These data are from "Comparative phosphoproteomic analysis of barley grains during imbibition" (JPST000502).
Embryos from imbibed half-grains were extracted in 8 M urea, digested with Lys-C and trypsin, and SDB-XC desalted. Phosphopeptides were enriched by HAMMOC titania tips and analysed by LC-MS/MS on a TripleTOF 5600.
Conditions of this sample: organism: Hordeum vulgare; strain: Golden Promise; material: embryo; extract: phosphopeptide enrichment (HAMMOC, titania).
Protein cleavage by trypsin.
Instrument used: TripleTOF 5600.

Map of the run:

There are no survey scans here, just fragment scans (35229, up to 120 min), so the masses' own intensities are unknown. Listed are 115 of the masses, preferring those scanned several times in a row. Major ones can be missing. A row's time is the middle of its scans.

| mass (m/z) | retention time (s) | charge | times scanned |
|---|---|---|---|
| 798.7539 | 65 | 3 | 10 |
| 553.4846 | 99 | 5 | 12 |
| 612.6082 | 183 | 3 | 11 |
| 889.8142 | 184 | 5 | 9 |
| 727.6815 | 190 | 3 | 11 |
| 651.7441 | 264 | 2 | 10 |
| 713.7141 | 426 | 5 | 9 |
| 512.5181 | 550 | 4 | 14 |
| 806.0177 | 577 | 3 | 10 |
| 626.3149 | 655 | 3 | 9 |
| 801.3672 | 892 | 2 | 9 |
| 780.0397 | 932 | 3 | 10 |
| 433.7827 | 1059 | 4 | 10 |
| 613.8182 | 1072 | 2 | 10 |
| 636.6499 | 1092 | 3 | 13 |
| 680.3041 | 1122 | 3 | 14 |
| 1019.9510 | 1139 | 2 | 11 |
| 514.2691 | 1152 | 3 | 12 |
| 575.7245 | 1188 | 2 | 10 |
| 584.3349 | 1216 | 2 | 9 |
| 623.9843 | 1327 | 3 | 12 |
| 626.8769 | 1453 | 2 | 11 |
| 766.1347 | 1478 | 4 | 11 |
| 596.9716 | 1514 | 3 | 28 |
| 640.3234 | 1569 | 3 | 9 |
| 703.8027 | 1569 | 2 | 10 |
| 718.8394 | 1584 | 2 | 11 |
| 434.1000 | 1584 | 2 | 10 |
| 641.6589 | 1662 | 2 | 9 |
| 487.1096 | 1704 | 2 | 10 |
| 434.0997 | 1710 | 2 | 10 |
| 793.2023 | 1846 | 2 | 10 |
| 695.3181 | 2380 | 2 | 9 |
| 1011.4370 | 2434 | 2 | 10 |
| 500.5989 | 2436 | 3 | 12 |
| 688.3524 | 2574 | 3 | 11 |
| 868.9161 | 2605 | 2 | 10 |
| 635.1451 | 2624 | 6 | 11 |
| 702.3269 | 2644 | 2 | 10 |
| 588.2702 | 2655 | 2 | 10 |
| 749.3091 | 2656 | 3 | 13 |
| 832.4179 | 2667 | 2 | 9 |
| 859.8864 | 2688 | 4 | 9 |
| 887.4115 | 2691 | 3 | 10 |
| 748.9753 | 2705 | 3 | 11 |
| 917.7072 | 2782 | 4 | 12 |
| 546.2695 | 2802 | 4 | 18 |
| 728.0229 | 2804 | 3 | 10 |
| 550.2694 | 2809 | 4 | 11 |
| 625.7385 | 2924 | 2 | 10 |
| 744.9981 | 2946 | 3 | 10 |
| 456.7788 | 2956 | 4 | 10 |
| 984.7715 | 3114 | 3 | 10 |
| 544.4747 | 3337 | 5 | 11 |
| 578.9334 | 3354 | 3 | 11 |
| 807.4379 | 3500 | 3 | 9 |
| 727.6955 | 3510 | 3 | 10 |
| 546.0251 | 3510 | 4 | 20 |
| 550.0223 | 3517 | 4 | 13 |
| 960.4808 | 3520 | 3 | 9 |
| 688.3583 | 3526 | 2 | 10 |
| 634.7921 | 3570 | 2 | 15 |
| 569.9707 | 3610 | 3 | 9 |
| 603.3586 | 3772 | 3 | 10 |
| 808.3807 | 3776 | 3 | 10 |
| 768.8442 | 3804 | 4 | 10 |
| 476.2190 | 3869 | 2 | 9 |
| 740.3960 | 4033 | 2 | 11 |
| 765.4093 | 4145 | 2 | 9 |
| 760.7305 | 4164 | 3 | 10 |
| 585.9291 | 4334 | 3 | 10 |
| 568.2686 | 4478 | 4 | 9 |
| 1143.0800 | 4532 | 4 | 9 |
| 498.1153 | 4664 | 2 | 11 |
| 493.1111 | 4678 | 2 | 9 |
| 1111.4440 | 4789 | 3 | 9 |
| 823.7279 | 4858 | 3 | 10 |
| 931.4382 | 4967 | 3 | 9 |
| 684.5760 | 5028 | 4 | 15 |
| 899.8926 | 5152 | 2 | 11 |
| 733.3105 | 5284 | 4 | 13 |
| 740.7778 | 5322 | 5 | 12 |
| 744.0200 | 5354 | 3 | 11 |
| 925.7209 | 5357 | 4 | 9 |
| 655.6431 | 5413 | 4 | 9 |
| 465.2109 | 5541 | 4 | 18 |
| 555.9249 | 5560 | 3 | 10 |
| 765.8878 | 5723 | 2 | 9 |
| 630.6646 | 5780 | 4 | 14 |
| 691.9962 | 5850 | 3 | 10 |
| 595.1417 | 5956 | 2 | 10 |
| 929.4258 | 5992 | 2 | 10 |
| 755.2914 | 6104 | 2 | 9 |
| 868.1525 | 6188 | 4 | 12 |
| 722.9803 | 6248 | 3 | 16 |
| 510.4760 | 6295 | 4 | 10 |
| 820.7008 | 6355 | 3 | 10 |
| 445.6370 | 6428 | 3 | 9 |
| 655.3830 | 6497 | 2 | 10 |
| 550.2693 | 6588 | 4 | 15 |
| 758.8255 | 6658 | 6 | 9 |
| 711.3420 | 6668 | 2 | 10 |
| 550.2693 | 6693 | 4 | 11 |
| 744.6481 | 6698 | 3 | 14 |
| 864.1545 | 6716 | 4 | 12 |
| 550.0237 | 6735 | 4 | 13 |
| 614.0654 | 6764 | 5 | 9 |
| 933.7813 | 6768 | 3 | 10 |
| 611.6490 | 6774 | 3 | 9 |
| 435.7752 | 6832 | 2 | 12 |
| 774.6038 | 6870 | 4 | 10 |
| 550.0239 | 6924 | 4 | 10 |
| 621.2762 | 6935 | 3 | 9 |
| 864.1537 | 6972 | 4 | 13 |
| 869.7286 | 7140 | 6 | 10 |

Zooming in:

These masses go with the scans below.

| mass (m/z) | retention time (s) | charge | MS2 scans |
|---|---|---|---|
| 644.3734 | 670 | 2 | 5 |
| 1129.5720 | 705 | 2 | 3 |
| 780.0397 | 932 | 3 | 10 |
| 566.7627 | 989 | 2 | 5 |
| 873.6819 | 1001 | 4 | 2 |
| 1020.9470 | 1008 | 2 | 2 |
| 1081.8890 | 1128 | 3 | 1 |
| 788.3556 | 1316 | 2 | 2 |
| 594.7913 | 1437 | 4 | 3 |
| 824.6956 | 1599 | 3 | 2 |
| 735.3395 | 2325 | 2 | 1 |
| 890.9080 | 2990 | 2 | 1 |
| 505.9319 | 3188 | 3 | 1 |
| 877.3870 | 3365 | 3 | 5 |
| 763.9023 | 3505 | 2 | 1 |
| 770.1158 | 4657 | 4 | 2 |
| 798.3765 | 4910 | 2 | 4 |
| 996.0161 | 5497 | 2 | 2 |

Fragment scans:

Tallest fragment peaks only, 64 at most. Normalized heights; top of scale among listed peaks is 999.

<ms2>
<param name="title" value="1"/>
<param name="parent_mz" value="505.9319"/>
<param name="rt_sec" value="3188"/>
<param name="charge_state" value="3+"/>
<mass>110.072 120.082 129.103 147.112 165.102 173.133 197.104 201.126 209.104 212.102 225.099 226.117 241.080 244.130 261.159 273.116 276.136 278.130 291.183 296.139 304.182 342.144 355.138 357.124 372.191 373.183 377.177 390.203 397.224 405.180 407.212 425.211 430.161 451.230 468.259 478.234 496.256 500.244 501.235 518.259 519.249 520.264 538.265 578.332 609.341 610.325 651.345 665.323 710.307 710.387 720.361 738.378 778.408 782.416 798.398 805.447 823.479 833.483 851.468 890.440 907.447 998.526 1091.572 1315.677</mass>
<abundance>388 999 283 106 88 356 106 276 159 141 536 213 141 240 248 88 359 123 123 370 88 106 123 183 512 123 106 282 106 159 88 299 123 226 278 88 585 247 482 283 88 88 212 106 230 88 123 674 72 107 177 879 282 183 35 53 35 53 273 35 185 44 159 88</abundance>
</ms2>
Best hit: SLSHALEIFQENK - 0.99
Peaks accounted for:
- 110.072: immonium H
- 120.082: immonium F
- 129.103: y1-H2O
- 147.112: y1
- 197.104: SH-CO internal
- 201.126: b2
- 209.104: HA internal
- 225.099: SH internal
- 244.130: y2-NH3
- 261.159: y2
- 276.136: FQ internal
- 372.191: y3-H2O
- 390.203: y3
- 405.180: FQE internal
- 407.212: b4-H2O
- 425.211: b4
- 451.230: HALE internal
- 468.259: a5
- 478.234: b5-H2O
- 496.256: b5
- 500.244: y4-H2O
- 501.235: y4-NH3
- 518.259: y4
- 609.341: b6
- 665.323: y5
- 710.387: a7
- 720.361: b7-H2O
- 738.378: b7
- 778.408: y6
- 851.468: b8
- 890.440: y7-NH3
- 907.447: y7
- 998.526: b9
- 1091.572: y9
- 1315.677: y11

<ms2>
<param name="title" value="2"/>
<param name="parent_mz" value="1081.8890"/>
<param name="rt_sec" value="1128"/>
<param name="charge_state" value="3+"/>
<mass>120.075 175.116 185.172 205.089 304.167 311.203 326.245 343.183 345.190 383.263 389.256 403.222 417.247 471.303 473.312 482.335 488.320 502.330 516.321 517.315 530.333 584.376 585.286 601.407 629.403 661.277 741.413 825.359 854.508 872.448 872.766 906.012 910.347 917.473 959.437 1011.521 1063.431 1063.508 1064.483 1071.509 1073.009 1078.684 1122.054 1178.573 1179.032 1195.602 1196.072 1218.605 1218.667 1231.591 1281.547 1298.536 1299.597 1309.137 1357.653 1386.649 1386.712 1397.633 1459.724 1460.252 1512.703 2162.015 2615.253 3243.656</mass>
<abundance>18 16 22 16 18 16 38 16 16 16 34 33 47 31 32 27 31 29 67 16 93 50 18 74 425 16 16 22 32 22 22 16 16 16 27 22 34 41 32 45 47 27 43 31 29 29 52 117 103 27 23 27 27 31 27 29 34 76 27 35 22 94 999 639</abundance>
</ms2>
Best hit: VILFGVPGAFTPTC(cam)SNQHVPGFITQAEDLK - 0.60
Peaks accounted for:
- 304.167: FGV internal
- 326.245: b3
- 343.183: y6-H2O++
- 417.247: LFGV internal
- 473.312: b4
- 530.333: b5
- 601.407: a6
- 629.403: b6
- 854.508: b9
- 1071.509: y19++
- 1122.054: y20++
- 1299.597: y24-NH3++
- 1357.653: y25++
- 1459.724: y27++
- 2615.253: y24
- 3243.656: precursor

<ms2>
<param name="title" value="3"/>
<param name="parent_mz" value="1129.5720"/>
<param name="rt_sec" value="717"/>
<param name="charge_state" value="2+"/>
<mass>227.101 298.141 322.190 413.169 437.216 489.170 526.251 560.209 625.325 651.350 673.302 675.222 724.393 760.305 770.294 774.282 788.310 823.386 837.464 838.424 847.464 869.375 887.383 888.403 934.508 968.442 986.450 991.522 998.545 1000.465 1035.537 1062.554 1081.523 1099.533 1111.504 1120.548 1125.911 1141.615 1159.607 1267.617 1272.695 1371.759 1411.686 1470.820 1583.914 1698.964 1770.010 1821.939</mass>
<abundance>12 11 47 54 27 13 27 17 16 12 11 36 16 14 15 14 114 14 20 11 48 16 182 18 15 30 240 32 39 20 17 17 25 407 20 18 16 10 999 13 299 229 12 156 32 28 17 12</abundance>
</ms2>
Best hit: DM(ox)PEADIVVLPAGSPVTLDFR - 0.99
Peaks accounted for:
- 227.101: PE internal
- 298.141: PEA internal
- 322.190: y2
- 413.169: PEAD internal
- 437.216: y3
- 489.170: b4
- 526.251: PEADI internal
- 560.209: b5
- 625.325: PEADIV internal
- 651.350: y5
- 675.222: b6
- 770.294: b7-H2O
- 788.310: b7
- 823.386: b8-CH4SO
- 847.464: y7
- 869.375: b8-H2O
- 887.383: b8
- 934.508: y8
- 968.442: b9-H2O
- 986.450: b9
- 991.522: y9
- 998.545: y19++
- 1035.537: b10-CH4SO
- 1062.554: y10
- 1081.523: b10-H2O
- 1099.533: b10
- 1120.548: precursor-H2O++
- 1141.615: y11-H2O
- 1159.607: y11
- 1267.617: b12
- 1272.695: y12
- 1371.759: y13
- 1411.686: b14
- 1470.820: y14
- 1583.914: y15
- 1698.964: y16
- 1770.010: y17
- 1821.939: b18

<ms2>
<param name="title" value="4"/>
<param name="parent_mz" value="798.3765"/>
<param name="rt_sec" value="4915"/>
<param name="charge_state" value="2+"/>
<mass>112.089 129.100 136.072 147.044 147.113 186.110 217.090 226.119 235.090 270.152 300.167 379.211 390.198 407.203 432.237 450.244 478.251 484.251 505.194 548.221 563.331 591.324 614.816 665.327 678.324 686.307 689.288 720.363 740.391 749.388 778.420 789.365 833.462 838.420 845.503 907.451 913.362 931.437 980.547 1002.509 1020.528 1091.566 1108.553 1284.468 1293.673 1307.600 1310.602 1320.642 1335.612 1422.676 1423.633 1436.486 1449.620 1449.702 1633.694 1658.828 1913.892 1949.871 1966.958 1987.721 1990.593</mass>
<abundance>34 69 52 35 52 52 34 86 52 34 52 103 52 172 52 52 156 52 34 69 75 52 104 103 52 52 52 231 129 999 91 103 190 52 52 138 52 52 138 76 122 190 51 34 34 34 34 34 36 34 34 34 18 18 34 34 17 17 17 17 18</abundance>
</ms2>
Compared with scan 1, the neutral mass is about 79.96 Da heavier. Shared peaks include that scan's y1, y3, y5, y6, y7 and y9. Moved by the same mass: scan 1's b8 to 931.437.
Best hit: S(ph)LSHALEIFQENK - 0.65 / SLS(ph)HALEIFQENK - 0.30
Localization is not certain.
Peaks accounted for under the best match:
- 147.113: y1
- 390.198: y3
- 407.203: b4-H3PO4
- 591.324: b6-H3PO4
- 614.816: y10++
- 665.327: y5
- 720.363: b7-H3PO4
- 749.388: precursor-H3PO4++
- 778.420: y6
- 789.365: precursor-H2O++
- 833.462: b8-H3PO4
- 907.451: y7
- 931.437: b8
- 1002.509: y8-H2O
- 1020.528: y8
- 1091.566: y9
- 1307.600: a11
- 1335.612: b11
- 1449.620: b12

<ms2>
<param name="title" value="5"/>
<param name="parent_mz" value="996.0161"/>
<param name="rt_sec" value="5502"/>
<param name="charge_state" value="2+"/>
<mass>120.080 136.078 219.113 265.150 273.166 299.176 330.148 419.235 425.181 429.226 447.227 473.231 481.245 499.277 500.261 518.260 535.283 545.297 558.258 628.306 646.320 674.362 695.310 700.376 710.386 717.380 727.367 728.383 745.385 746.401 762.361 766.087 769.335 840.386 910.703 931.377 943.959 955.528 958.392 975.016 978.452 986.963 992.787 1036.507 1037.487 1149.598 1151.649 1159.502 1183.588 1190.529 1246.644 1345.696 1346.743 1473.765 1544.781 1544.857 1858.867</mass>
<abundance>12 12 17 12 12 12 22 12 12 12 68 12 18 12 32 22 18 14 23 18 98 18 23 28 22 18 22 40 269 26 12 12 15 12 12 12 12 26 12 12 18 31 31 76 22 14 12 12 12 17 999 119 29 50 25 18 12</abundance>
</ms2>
Best hit: EAFVAQVPLPVATGYTDGR - 0.90
Peaks accounted for:
- 120.080: immonium F
- 136.078: immonium Y
- 219.113: AF internal
- 330.148: b3-H2O
- 447.227: b4
- 518.260: b5
- 628.306: b6-H2O
- 646.320: b6
- 727.367: b7-H2O
- 728.383: y14-H2O++
- 745.385: b7
- 769.335: y7
- 840.386: y8
- 955.528: b9
- 1036.507: y10
- 1149.598: y11
- 1151.649: b11
- 1246.644: y12
- 1345.696: y13
- 1473.765: y14
- 1544.781: y15

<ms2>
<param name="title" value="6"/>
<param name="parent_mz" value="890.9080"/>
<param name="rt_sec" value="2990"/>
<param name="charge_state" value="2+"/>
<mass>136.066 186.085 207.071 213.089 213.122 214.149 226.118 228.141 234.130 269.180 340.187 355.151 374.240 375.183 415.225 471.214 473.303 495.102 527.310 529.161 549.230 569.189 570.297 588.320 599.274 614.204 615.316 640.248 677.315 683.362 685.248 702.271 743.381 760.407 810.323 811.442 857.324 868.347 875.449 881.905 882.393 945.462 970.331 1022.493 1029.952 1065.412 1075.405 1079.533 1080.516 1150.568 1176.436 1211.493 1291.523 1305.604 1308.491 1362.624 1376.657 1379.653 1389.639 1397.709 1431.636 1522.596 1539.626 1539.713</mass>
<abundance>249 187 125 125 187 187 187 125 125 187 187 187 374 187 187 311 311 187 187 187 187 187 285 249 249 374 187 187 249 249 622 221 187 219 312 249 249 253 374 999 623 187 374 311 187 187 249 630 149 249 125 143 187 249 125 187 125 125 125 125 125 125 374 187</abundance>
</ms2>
Best hit: QLC(cam)DNAGFDATDVLNK - 0.90
Peaks accounted for:
- 374.240: y3
- 473.303: y4
- 685.248: b6-NH3
- 743.381: y7-NH3
- 760.407: y7
- 875.449: y8
- 881.905: precursor-H2O++
- 882.393: precursor-NH3++
- 1075.405: b10-NH3
- 1079.533: y10
- 1150.568: y11
- 1308.491: b12
- 1362.624: y13-NH3
- 1379.653: y13

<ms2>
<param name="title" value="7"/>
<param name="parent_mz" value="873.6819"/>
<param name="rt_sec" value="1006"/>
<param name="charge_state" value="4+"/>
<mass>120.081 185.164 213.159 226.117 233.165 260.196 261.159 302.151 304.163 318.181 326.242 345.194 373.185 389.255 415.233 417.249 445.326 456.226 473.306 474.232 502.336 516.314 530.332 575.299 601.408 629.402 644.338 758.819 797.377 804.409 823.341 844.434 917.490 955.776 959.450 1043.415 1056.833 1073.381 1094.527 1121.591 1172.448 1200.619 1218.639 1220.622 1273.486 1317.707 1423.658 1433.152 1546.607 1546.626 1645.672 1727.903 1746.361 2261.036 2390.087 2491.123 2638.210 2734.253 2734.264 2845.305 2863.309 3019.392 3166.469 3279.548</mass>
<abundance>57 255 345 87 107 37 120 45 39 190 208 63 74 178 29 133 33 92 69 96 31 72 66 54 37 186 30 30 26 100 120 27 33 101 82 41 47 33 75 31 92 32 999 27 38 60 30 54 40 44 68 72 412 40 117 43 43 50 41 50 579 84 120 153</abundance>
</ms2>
Best hit: VILFGVPGAFTPTC(gsh)SNQHVPGFITQAEDLK - 0.80
Peaks accounted for:
- 120.081: immonium F
- 185.164: a2
- 213.159: b2
- 226.117: PGA internal
- 233.165: LF-CO internal
- 260.196: y2
- 261.159: LF internal
- 302.151: PGF internal
- 304.163: FGV internal
- 318.181: LFG internal
- 326.242: b3
- 373.185: PGAF internal
- 415.233: PGFI internal
- 417.249: LFGV internal
- 473.306: b4
- 474.232: PGAFT internal
- 502.336: a5
- 530.332: b5
- 575.299: y5
- 601.408: a6
- 629.402: b6
- 644.338: PGFITQ internal
- 797.377: y19+++
- 804.409: y7
- 917.490: y8
- 1121.591: y10
- 1200.619: y11-H2O
- 1218.639: y11
- 1317.707: y12
- 1423.658: y24-NH3++
- 1746.361: precursor++
- 2390.087: y19
- 2491.123: y20
- 2638.210: y21
- 2845.305: y24-H2O
- 2863.309: y24
- 3019.392: y26
- 3166.469: y27
- 3279.548: y28

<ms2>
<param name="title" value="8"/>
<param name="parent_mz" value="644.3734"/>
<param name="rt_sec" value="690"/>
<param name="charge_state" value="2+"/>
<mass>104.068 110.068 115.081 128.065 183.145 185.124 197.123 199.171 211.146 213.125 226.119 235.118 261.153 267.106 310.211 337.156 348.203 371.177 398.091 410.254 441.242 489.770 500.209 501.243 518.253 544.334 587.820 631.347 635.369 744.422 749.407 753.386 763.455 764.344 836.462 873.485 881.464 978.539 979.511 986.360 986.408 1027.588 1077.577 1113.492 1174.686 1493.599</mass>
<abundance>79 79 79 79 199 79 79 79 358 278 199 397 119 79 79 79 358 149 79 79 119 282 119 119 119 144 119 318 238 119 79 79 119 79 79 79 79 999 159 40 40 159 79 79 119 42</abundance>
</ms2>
Best hit: LPVPHIIQENK - 0.99
Peaks accounted for:
- 211.146: b2
- 235.118: PH internal
- 261.153: y2
- 310.211: b3
- 348.203: PHI internal
- 441.242: y7++
- 489.770: y8++
- 518.253: y4
- 544.334: b5
- 631.347: y5
- 635.369: precursor-H2O++
- 744.422: y6
- 978.539: y8
- 1027.588: b9

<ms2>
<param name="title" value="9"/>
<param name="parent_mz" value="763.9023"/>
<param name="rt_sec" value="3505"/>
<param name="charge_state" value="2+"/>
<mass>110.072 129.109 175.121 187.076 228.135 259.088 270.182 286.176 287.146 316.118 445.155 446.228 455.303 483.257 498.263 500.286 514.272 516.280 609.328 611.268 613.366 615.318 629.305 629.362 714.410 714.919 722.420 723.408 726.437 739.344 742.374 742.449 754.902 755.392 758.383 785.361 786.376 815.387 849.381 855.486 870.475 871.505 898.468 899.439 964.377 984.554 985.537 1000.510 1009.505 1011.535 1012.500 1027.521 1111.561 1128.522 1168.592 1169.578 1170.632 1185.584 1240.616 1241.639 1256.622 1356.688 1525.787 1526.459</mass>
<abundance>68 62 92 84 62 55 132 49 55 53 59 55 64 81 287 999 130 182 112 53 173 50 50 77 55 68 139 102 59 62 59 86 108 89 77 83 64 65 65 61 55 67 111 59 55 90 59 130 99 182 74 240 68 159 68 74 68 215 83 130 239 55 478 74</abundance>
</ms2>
Best hit: no reliable match

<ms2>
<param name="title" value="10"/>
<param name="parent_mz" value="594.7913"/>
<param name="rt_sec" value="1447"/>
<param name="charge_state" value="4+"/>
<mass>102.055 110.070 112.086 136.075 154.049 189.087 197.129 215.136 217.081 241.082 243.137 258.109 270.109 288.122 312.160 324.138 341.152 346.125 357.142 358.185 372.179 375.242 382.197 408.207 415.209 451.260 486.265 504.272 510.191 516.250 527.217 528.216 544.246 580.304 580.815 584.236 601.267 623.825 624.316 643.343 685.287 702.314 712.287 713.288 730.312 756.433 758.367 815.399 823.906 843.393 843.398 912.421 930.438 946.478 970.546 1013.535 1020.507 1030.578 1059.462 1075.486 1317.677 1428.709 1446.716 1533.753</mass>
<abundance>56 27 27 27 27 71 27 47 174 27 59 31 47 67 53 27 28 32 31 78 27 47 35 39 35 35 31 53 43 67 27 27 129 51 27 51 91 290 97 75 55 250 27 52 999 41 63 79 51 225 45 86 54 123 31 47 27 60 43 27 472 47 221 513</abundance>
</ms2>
Best hit: NSRGEGEISEASEEQIRELSR - 0.99
Peaks accounted for:
- 102.055: immonium E
- 112.086: immonium R-NH3
- 189.087: SE-CO internal
- 217.081: SE internal
- 258.109: EQ internal
- 341.152: b3-NH3
- 346.125: SEE internal
- 357.142: b7-NH3++
- 358.185: b3
- 375.242: y3
- 415.209: b4
- 451.260: y7++
- 486.265: y4-H2O
- 504.272: y4
- 516.250: a5
- 527.217: b5-NH3
- 544.246: b5
- 580.304: y9++
- 584.236: b6-NH3
- 601.267: b6
- 623.825: y10++
- 643.343: y5-NH3
- 702.314: a7
- 712.287: b7-H2O
- 713.288: b7-NH3
- 730.312: b7
- 756.433: y6-NH3
- 758.367: y13-H2O++
- 815.399: y14-NH3++
- 823.906: y14++
- 843.398: b8
- 912.421: b9-H2O
- 930.438: b9
- 1013.535: y8-NH3
- 1030.578: y8
- 1059.462: b10
- 1317.677: y11
- 1428.709: y12-H2O
- 1446.716: y12
- 1533.753: y13

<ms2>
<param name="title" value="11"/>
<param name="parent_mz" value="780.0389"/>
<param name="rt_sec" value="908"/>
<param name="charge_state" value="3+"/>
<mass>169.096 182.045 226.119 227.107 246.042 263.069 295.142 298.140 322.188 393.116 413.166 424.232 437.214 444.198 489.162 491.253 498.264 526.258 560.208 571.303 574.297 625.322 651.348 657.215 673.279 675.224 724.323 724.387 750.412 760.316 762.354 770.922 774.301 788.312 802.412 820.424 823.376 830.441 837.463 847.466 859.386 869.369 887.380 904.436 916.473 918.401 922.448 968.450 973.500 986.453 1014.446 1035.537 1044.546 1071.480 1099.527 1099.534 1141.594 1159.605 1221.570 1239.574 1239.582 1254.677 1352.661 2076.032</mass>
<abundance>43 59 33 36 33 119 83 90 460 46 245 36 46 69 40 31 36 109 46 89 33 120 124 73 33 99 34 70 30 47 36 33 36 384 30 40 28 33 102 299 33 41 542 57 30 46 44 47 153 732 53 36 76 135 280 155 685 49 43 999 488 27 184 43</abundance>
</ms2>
Compared with scan 3, the neutral mass is about 79.97 Da heavier. Shared peaks include that scan's b7, b8, b9, b10, y2, y3, y5 and y7. Moved by the same mass: that scan's y9 to 1071.480, y11 to 1239.574, y12 to 1352.661.
Best hit: DM(ox)PEADIVVLPAGS(ph)PVTLDFR - 0.99
Peaks accounted for:
- 169.096: PA internal
- 226.119: PAG internal
- 263.069: b2
- 298.140: PEA internal
- 322.188: y2
- 393.116: PAGS(ph) internal
- 413.166: PEAD internal
- 424.232: y7++
- 437.214: y3
- 489.162: b4
- 560.208: b5
- 571.303: y11-H3PO4++
- 625.322: PEADIV internal
- 651.348: y5
- 657.215: b6-H2O
- 675.224: b6
- 750.412: y6
- 760.316: a7
- 788.312: b7
- 823.376: b8-CH4SO
- 830.441: y7-NH3
- 847.466: y7
- 859.386: a8
- 869.369: b8-H2O
- 887.380: b8
- 916.473: y8-H3PO4
- 922.448: b9-CH4SO
- 968.450: b9-H2O
- 973.500: y9-H3PO4
- 986.453: b9
- 1035.537: b10-CH4SO
- 1044.546: y10-H3PO4
- 1071.480: y9
- 1099.534: b10
- 1141.594: y11-H3PO4
- 1221.570: y11-H2O
- 1239.574: y11
- 1254.677: y12-H3PO4
- 1352.661: y12
- 2076.032: y19

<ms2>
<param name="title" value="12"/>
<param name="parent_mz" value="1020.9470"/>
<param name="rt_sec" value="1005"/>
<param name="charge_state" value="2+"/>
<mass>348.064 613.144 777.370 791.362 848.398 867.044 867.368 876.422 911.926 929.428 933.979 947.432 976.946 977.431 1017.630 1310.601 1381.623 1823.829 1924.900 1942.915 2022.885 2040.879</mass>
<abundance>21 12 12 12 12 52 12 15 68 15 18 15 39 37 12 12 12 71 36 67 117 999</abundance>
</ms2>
Best hit: ETNDSLAHKTS(ph)ETAEATR - 0.35 / ETNDSLAHKT(ph)SETAEATR - 0.20
Localization is not certain.
Peaks accounted for under the best match:
- 777.370: y7
- 791.362: y14++
- 947.432: y9-H3PO4
- 1381.623: y12
- 2040.879: precursor

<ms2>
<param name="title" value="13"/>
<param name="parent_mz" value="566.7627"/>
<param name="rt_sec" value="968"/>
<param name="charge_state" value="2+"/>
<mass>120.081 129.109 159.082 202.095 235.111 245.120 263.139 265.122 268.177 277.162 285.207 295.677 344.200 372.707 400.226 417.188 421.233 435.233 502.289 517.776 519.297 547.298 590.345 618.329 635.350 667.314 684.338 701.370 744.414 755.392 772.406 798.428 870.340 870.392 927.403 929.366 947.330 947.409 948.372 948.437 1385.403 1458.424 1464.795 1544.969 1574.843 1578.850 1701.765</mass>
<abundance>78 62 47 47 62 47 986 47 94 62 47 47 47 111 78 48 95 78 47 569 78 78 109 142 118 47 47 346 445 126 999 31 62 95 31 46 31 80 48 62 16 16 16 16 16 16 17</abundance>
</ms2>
Best hit: KRDFAT(ph)APF - 0.99
Peaks accounted for:
- 120.081: immonium F
- 263.139: y2
- 268.177: b2-NH3
- 285.207: b2
- 400.226: b3
- 435.233: b8-H3PO4++
- 517.776: precursor-H3PO4++
- 547.298: b4
- 590.345: a5
- 618.329: b5
- 701.370: b6-H3PO4
- 772.406: b7-H3PO4
- 870.392: b7

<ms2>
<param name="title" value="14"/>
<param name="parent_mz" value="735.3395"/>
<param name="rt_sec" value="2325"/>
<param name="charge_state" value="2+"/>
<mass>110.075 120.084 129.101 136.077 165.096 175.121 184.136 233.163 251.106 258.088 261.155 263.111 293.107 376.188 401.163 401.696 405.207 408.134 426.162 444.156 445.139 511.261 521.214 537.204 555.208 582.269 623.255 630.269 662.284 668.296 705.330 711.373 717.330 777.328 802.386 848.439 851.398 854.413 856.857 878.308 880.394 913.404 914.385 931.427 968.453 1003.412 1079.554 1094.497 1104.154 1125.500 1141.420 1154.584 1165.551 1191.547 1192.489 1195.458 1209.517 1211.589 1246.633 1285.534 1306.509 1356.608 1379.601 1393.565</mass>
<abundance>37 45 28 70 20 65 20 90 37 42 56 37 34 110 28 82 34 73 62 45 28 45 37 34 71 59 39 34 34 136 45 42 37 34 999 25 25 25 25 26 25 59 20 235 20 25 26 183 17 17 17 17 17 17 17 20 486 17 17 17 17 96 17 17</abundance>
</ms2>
Best hit: IFDYEPC(cam)GEIAR - 0.99
Peaks accounted for:
- 120.084: immonium F
- 136.077: immonium Y
- 175.121: y1
- 233.163: a2
- 258.088: PC(cam) internal
- 261.155: b2
- 376.188: b3
- 401.696: y7++
- 426.162: FDY internal
- 444.156: EPC(cam)G internal
- 555.208: FDYE internal
- 668.296: b5
- 705.330: y6
- 802.386: y7
- 913.404: y8-H2O
- 931.427: y8
- 1094.497: y9
- 1192.489: y10-NH3
- 1209.517: y10
- 1356.608: y11

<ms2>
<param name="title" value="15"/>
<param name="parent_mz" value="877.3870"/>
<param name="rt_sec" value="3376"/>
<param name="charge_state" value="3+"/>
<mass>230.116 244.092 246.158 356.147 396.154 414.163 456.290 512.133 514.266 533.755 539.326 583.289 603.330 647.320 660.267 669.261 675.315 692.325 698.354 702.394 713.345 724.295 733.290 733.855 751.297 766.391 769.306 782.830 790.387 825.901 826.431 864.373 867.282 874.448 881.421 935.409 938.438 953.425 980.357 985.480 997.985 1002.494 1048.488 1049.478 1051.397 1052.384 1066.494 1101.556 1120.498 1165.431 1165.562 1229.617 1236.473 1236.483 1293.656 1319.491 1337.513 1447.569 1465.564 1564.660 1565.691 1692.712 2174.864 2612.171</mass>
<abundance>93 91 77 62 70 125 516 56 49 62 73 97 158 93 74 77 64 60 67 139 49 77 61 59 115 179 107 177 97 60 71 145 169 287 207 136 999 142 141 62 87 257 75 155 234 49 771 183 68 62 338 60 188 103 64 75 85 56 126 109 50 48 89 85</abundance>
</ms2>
Best hit: AGDST(ph)PEELANATQVQGDYM(ox)PIAR - 0.60 / AGDS(ph)TPEELANATQVQGDYM(ox)PIAR - 0.40
Localization is not certain.
Peaks accounted for under the best match:
- 230.116: TQ internal
- 244.092: b3
- 246.158: y2
- 356.147: PEE internal
- 414.163: b5-H3PO4
- 456.290: y4
- 512.133: b5
- 533.755: y9++
- 583.289: y10++
- 603.330: y5
- 647.320: y11++
- 702.394: y6-CH4SO
- 766.391: y6
- 769.306: b8-H3PO4
- 790.387: y14++
- 825.901: y15++
- 867.282: b8
- 881.421: y7
- 938.438: y8
- 953.425: b10-H3PO4
- 980.357: b9
- 1002.494: y18-H2O++
- 1048.488: y9-H2O
- 1049.478: y9-NH3
- 1051.397: b10
- 1066.494: y9
- 1165.431: b11
- 1165.562: y10
- 1236.483: b12
- 1319.491: b13-H2O
- 1337.513: b13
- 1447.569: b14-H2O
- 1465.564: b14
- 1564.660: b15
- 1692.712: b16
- 2174.864: b20

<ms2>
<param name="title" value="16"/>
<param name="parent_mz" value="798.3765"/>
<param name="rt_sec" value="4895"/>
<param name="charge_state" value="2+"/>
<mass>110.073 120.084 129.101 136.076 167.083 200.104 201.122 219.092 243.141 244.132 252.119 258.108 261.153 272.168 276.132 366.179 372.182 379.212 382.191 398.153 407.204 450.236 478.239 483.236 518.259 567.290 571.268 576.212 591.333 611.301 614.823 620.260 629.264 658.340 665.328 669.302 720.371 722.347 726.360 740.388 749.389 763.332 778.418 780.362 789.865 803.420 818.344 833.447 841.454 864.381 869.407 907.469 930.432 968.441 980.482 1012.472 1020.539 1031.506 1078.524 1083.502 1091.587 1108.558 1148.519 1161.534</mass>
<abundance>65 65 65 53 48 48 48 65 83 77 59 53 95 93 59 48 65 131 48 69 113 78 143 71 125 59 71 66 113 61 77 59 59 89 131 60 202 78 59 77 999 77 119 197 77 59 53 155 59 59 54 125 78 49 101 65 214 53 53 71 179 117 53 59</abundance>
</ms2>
Against scan 1, the neutral mass is about 79.96 Da heavier. The peaks in common include that scan's y2, y4, y5, y6 and y9. Moved by the same mass: scan 1's b5 to 576.212, b7 to 818.344.
Best hit: S(ph)LSHALEIFQENK - 0.70 / SLS(ph)HALEIFQENK - 0.30
Localization is not certain.
Peaks accounted for under the best match:
- 110.073: immonium H
- 120.084: immonium F
- 244.132: y2-NH3
- 258.108: QE internal
- 261.153: y2
- 372.182: y3-H2O
- 407.204: b4-H3PO4
- 478.239: b5-H3PO4
- 518.259: y4
- 576.212: b5
- 591.333: b6-H3PO4
- 614.823: y10++
- 658.340: y11++
- 665.328: y5
- 720.371: b7-H3PO4
- 749.389: precursor-H3PO4++
- 778.418: y6
- 789.865: precursor-NH3++
- 818.344: b7
- 833.447: b8-H3PO4
- 907.469: y7
- 1020.539: y8
- 1091.587: y9
- 1108.558: b10-H3PO4

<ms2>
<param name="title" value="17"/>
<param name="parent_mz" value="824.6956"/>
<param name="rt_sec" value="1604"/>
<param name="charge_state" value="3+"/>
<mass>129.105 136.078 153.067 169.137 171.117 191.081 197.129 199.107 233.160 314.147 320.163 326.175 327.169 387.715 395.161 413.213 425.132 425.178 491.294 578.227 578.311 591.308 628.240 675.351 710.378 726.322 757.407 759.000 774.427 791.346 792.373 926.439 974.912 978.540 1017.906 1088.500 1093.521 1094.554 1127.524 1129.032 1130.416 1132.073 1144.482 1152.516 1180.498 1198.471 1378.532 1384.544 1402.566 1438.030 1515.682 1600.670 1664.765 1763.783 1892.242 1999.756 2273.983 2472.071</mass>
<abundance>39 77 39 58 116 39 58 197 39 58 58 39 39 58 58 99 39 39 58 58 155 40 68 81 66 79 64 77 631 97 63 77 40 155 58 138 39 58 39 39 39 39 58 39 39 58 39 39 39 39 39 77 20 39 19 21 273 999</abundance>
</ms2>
Best hit: TPPVESVES(ph)EDEDGFPVSESKK - 0.70 / TPPVES(ph)VESEDEDGFPVSESKK - 0.15
Localization is not certain.
Peaks accounted for under the best match:
- 199.107: b2
- 387.715: y7++
- 578.311: y5
- 710.378: b7
- 757.407: y7-NH3
- 774.427: y7
- 974.912: y17++
- 978.540: y9
- 1088.500: y20-H3PO4++
- 1152.516: b11-H3PO4
- 1600.670: b15-H3PO4
- 1763.783: y16-H3PO4
- 2273.983: y20
- 2472.071: precursor

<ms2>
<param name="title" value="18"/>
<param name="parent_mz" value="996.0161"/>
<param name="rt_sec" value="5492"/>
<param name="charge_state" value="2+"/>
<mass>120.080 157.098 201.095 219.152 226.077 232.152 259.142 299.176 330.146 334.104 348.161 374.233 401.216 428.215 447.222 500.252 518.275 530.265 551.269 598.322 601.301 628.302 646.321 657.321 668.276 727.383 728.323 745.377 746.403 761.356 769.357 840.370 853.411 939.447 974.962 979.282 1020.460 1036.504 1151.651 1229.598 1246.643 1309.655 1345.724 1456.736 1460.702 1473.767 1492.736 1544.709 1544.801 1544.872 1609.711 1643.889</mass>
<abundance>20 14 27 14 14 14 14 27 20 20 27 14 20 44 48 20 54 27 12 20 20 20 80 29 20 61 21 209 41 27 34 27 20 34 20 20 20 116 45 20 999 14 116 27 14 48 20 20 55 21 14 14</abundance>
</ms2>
The same precursor as scan 5 and at about the same time. The peaks in common include that scan's b7, b11, y8, y10, y12, y13, y14 and y15.
Best hit: EAFVAQVPLPVATGYTDGR - 0.99
Peaks accounted for:
- 120.080: immonium F
- 330.146: b3-H2O
- 348.161: b3
- 447.222: b4
- 500.252: b5-H2O
- 628.302: b6-H2O
- 646.321: b6
- 727.383: b7-H2O
- 745.377: b7
- 769.357: y7
- 840.370: y8
- 939.447: y9
- 1036.504: y10
- 1151.651: b11
- 1229.598: y12-NH3
- 1246.643: y12
- 1345.724: y13
- 1456.736: y14-NH3
- 1473.767: y14
- 1544.801: y15
- 1643.889: y16

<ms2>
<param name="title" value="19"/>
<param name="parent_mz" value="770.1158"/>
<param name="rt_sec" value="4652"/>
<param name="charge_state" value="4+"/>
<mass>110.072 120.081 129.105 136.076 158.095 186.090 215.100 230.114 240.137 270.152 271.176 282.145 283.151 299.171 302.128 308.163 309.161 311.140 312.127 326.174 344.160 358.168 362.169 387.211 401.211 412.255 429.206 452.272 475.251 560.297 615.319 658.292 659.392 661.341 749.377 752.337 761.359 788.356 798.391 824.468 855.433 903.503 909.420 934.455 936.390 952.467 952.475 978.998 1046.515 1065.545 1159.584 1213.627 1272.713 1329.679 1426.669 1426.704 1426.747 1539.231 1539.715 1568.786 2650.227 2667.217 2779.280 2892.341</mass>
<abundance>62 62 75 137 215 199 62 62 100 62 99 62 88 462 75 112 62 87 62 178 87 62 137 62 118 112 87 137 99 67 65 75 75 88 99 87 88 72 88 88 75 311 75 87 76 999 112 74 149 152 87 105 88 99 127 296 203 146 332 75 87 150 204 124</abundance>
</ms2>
Best hit: NALLSDVC(gsh)ISTSAAPTYLPGHHFETK - 0.35
Peaks accounted for:
- 110.072: immonium H
- 120.081: immonium F
- 136.076: immonium Y
- 158.095: a2
- 186.090: b2
- 230.114: SAA internal
- 240.137: AAP internal
- 271.176: a3
- 282.145: b3-NH3
- 299.171: b3
- 344.160: PTY-H2O internal
- 362.169: PTY internal
- 412.255: b4
- 661.341: y5
- 749.377: y13++
- 798.391: y6
- 934.455: y8-H2O
- 952.467: y8
- 978.998: y18++
- 1065.545: y9
- 1329.679: y11
- 1426.704: y12
- 1539.231: precursor++
- 1568.786: y14
- 2779.280: y23
- 2892.341: y24

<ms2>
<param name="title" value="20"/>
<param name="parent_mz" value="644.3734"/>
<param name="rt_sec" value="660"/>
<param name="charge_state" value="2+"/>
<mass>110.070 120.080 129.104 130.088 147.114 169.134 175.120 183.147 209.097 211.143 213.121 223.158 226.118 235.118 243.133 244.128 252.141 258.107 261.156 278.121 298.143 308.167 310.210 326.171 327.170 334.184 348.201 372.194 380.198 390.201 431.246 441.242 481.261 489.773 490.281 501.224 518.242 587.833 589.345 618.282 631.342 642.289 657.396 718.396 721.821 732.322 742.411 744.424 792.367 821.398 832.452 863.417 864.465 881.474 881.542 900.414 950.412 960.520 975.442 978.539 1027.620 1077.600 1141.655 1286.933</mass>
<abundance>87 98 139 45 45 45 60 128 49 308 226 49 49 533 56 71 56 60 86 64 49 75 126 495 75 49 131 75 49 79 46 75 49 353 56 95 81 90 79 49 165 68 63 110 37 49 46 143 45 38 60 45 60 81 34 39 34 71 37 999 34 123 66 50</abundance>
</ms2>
Same precursor as scan 8. Recurring here: that scan's b2, b3, y2, y5, y6, y7++, y8 and y8++.
Best hit: LPVPHIIQENK - 0.99
Peaks accounted for:
- 110.070: immonium H
- 129.104: y1-H2O
- 130.088: y1-NH3
- 147.114: y1
- 183.147: a2
- 211.143: b2
- 235.118: PH internal
- 244.128: y2-NH3
- 258.107: QE internal
- 261.156: y2
- 310.210: b3
- 348.201: PHI internal
- 372.194: y3-H2O
- 390.201: y3
- 441.242: y7++
- 481.261: y8-NH3++
- 489.773: y8++
- 501.224: y4-NH3
- 587.833: y10++
- 589.345: PHIIQ internal
- 631.342: y5
- 657.396: b6
- 744.424: y6
- 864.465: y7-NH3
- 881.474: y7
- 960.520: y8-H2O
- 978.539: y8
- 1077.600: y9
- 1141.655: b10

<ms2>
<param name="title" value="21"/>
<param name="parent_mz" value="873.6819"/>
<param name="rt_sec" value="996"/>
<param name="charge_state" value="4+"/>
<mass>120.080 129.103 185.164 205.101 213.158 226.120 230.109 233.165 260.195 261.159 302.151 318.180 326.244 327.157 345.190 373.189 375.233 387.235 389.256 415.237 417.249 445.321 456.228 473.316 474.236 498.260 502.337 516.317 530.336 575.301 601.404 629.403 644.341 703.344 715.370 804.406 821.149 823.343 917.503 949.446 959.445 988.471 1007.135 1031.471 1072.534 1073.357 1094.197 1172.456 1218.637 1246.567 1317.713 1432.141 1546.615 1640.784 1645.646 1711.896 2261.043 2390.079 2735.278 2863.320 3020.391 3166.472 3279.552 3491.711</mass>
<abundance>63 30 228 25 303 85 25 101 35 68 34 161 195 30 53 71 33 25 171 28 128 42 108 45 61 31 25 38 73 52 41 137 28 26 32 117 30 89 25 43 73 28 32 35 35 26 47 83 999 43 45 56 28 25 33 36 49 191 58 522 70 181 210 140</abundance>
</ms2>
Best hit: VILFGVPGAFTPTC(gsh)SNQHVPGFITQAEDLK - 0.35
Peaks accounted for:
- 120.080: immonium F
- 129.103: y1-H2O
- 185.164: a2
- 213.158: b2
- 226.120: PGA internal
- 233.165: LF-CO internal
- 260.195: y2
- 261.159: LF internal
- 302.151: PGF internal
- 318.180: LFG internal
- 326.244: b3
- 373.189: PGAF internal
- 415.237: PGFI internal
- 417.249: LFGV internal
- 445.321: a4
- 473.316: b4
- 474.236: PGAFT internal
- 502.337: a5
- 530.336: b5
- 575.301: y5
- 601.404: a6
- 629.403: b6
- 644.341: PGFITQ internal
- 804.406: y7
- 917.503: y8
- 1007.135: y26+++
- 1218.637: y11
- 1317.713: y12
- 1432.141: y24++
- 2390.079: y19
- 2863.320: y24
- 3166.472: y27
- 3279.552: y28
- 3491.711: precursor

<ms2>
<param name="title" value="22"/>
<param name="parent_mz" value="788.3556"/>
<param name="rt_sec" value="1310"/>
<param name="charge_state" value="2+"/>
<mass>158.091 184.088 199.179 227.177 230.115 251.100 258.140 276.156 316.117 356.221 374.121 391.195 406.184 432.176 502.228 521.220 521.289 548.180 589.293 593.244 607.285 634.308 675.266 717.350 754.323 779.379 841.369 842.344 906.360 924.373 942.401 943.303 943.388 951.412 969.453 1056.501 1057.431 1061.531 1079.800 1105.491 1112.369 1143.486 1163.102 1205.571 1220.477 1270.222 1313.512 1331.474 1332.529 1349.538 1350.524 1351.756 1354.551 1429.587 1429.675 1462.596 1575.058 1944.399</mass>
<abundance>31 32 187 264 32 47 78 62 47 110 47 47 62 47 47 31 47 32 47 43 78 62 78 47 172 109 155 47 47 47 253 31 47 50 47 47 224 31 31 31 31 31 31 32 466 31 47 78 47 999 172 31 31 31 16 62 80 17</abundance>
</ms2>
Best hit: IIEYDTSFSEDEK - 0.99
Peaks accounted for:
- 199.179: a2
- 227.177: b2
- 258.140: y2-H2O
- 276.156: y2
- 356.221: b3
- 374.121: EDE internal
- 521.220: IEYD internal
- 634.308: b5
- 675.266: y11++
- 717.350: b6-H2O
- 754.323: y6
- 841.369: y7
- 942.401: y8
- 969.453: b8
- 1056.501: b9
- 1057.431: y9
- 1220.477: y10
- 1332.529: y11-NH3
- 1349.538: y11
- 1429.587: b12
- 1462.596: y12

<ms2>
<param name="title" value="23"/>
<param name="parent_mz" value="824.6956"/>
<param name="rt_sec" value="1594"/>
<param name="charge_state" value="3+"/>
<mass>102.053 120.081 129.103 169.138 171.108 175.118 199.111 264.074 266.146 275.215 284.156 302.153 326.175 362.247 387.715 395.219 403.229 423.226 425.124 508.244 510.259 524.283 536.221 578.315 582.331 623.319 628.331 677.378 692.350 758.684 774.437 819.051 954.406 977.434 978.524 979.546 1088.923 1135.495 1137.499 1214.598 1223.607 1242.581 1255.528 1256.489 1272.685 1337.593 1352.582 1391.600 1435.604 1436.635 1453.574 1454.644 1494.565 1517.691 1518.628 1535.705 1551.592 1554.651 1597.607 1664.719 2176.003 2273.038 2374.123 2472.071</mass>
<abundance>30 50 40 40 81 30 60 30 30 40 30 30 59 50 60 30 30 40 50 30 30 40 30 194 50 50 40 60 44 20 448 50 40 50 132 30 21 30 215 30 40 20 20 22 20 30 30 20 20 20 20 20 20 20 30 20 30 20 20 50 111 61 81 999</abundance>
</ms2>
Best hit: TPPVESVES(ph)EDEDGFPVSESKK - 0.55 / TPPVES(ph)VESEDEDGFPVSESKK - 0.35
Localization is not certain.
Peaks accounted for under the best match:
- 120.081: immonium F
- 129.103: y1-H2O
- 199.111: b2
- 387.715: y7++
- 423.226: PPVE internal
- 510.259: PPVES internal
- 578.315: y5
- 628.331: PVSESK internal
- 677.378: y6
- 692.350: b7-H2O
- 774.437: y7
- 978.524: y9
- 1137.499: y20++
- 1453.574: b14-H3PO4
- 1494.565: b13
- 1535.705: y14-H3PO4
- 1551.592: b14
- 1664.719: y15-H3PO4
- 2176.003: y20-H3PO4
- 2273.038: y21-H3PO4
- 2472.071: precursor

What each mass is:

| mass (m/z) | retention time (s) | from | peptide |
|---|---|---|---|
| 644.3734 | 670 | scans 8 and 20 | LPVPHIIQENK |
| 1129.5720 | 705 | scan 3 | DM(ox)PEADIVVLPAGSPVTLDFR |
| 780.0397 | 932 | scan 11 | DM(ox)PEADIVVLPAGS(ph)PVTLDFR |
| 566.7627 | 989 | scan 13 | KRDFAT(ph)APF |
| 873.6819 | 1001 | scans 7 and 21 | VILFGVPGAFTPTC(gsh)SNQHVPGFITQAEDLK (uncertain) |
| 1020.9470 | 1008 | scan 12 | ETNDSLAHKTS(ph)ETAEATR (only a guess) |
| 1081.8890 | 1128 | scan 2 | VILFGVPGAFTPTC(cam)SNQHVPGFITQAEDLK (uncertain) |
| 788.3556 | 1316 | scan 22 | IIEYDTSFSEDEK |
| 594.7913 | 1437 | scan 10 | NSRGEGEISEASEEQIRELSR |
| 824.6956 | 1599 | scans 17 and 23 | TPPVESVES(ph)EDEDGFPVSESKK (site uncertain) |
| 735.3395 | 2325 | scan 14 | IFDYEPC(cam)GEIAR |
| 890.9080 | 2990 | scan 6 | QLC(cam)DNAGFDATDVLNK |
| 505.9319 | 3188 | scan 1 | SLSHALEIFQENK |
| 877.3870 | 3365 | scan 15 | AGDST(ph)PEELANATQVQGDYM(ox)PIAR (site uncertain) |
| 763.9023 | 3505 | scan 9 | unknown |
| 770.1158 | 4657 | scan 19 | NALLSDVC(gsh)ISTSAAPTYLPGHHFETK (only a guess) |
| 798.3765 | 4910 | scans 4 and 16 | S(ph)LSHALEIFQENK (site uncertain) |
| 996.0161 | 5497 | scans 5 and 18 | EAFVAQVPLPVATGYTDGR |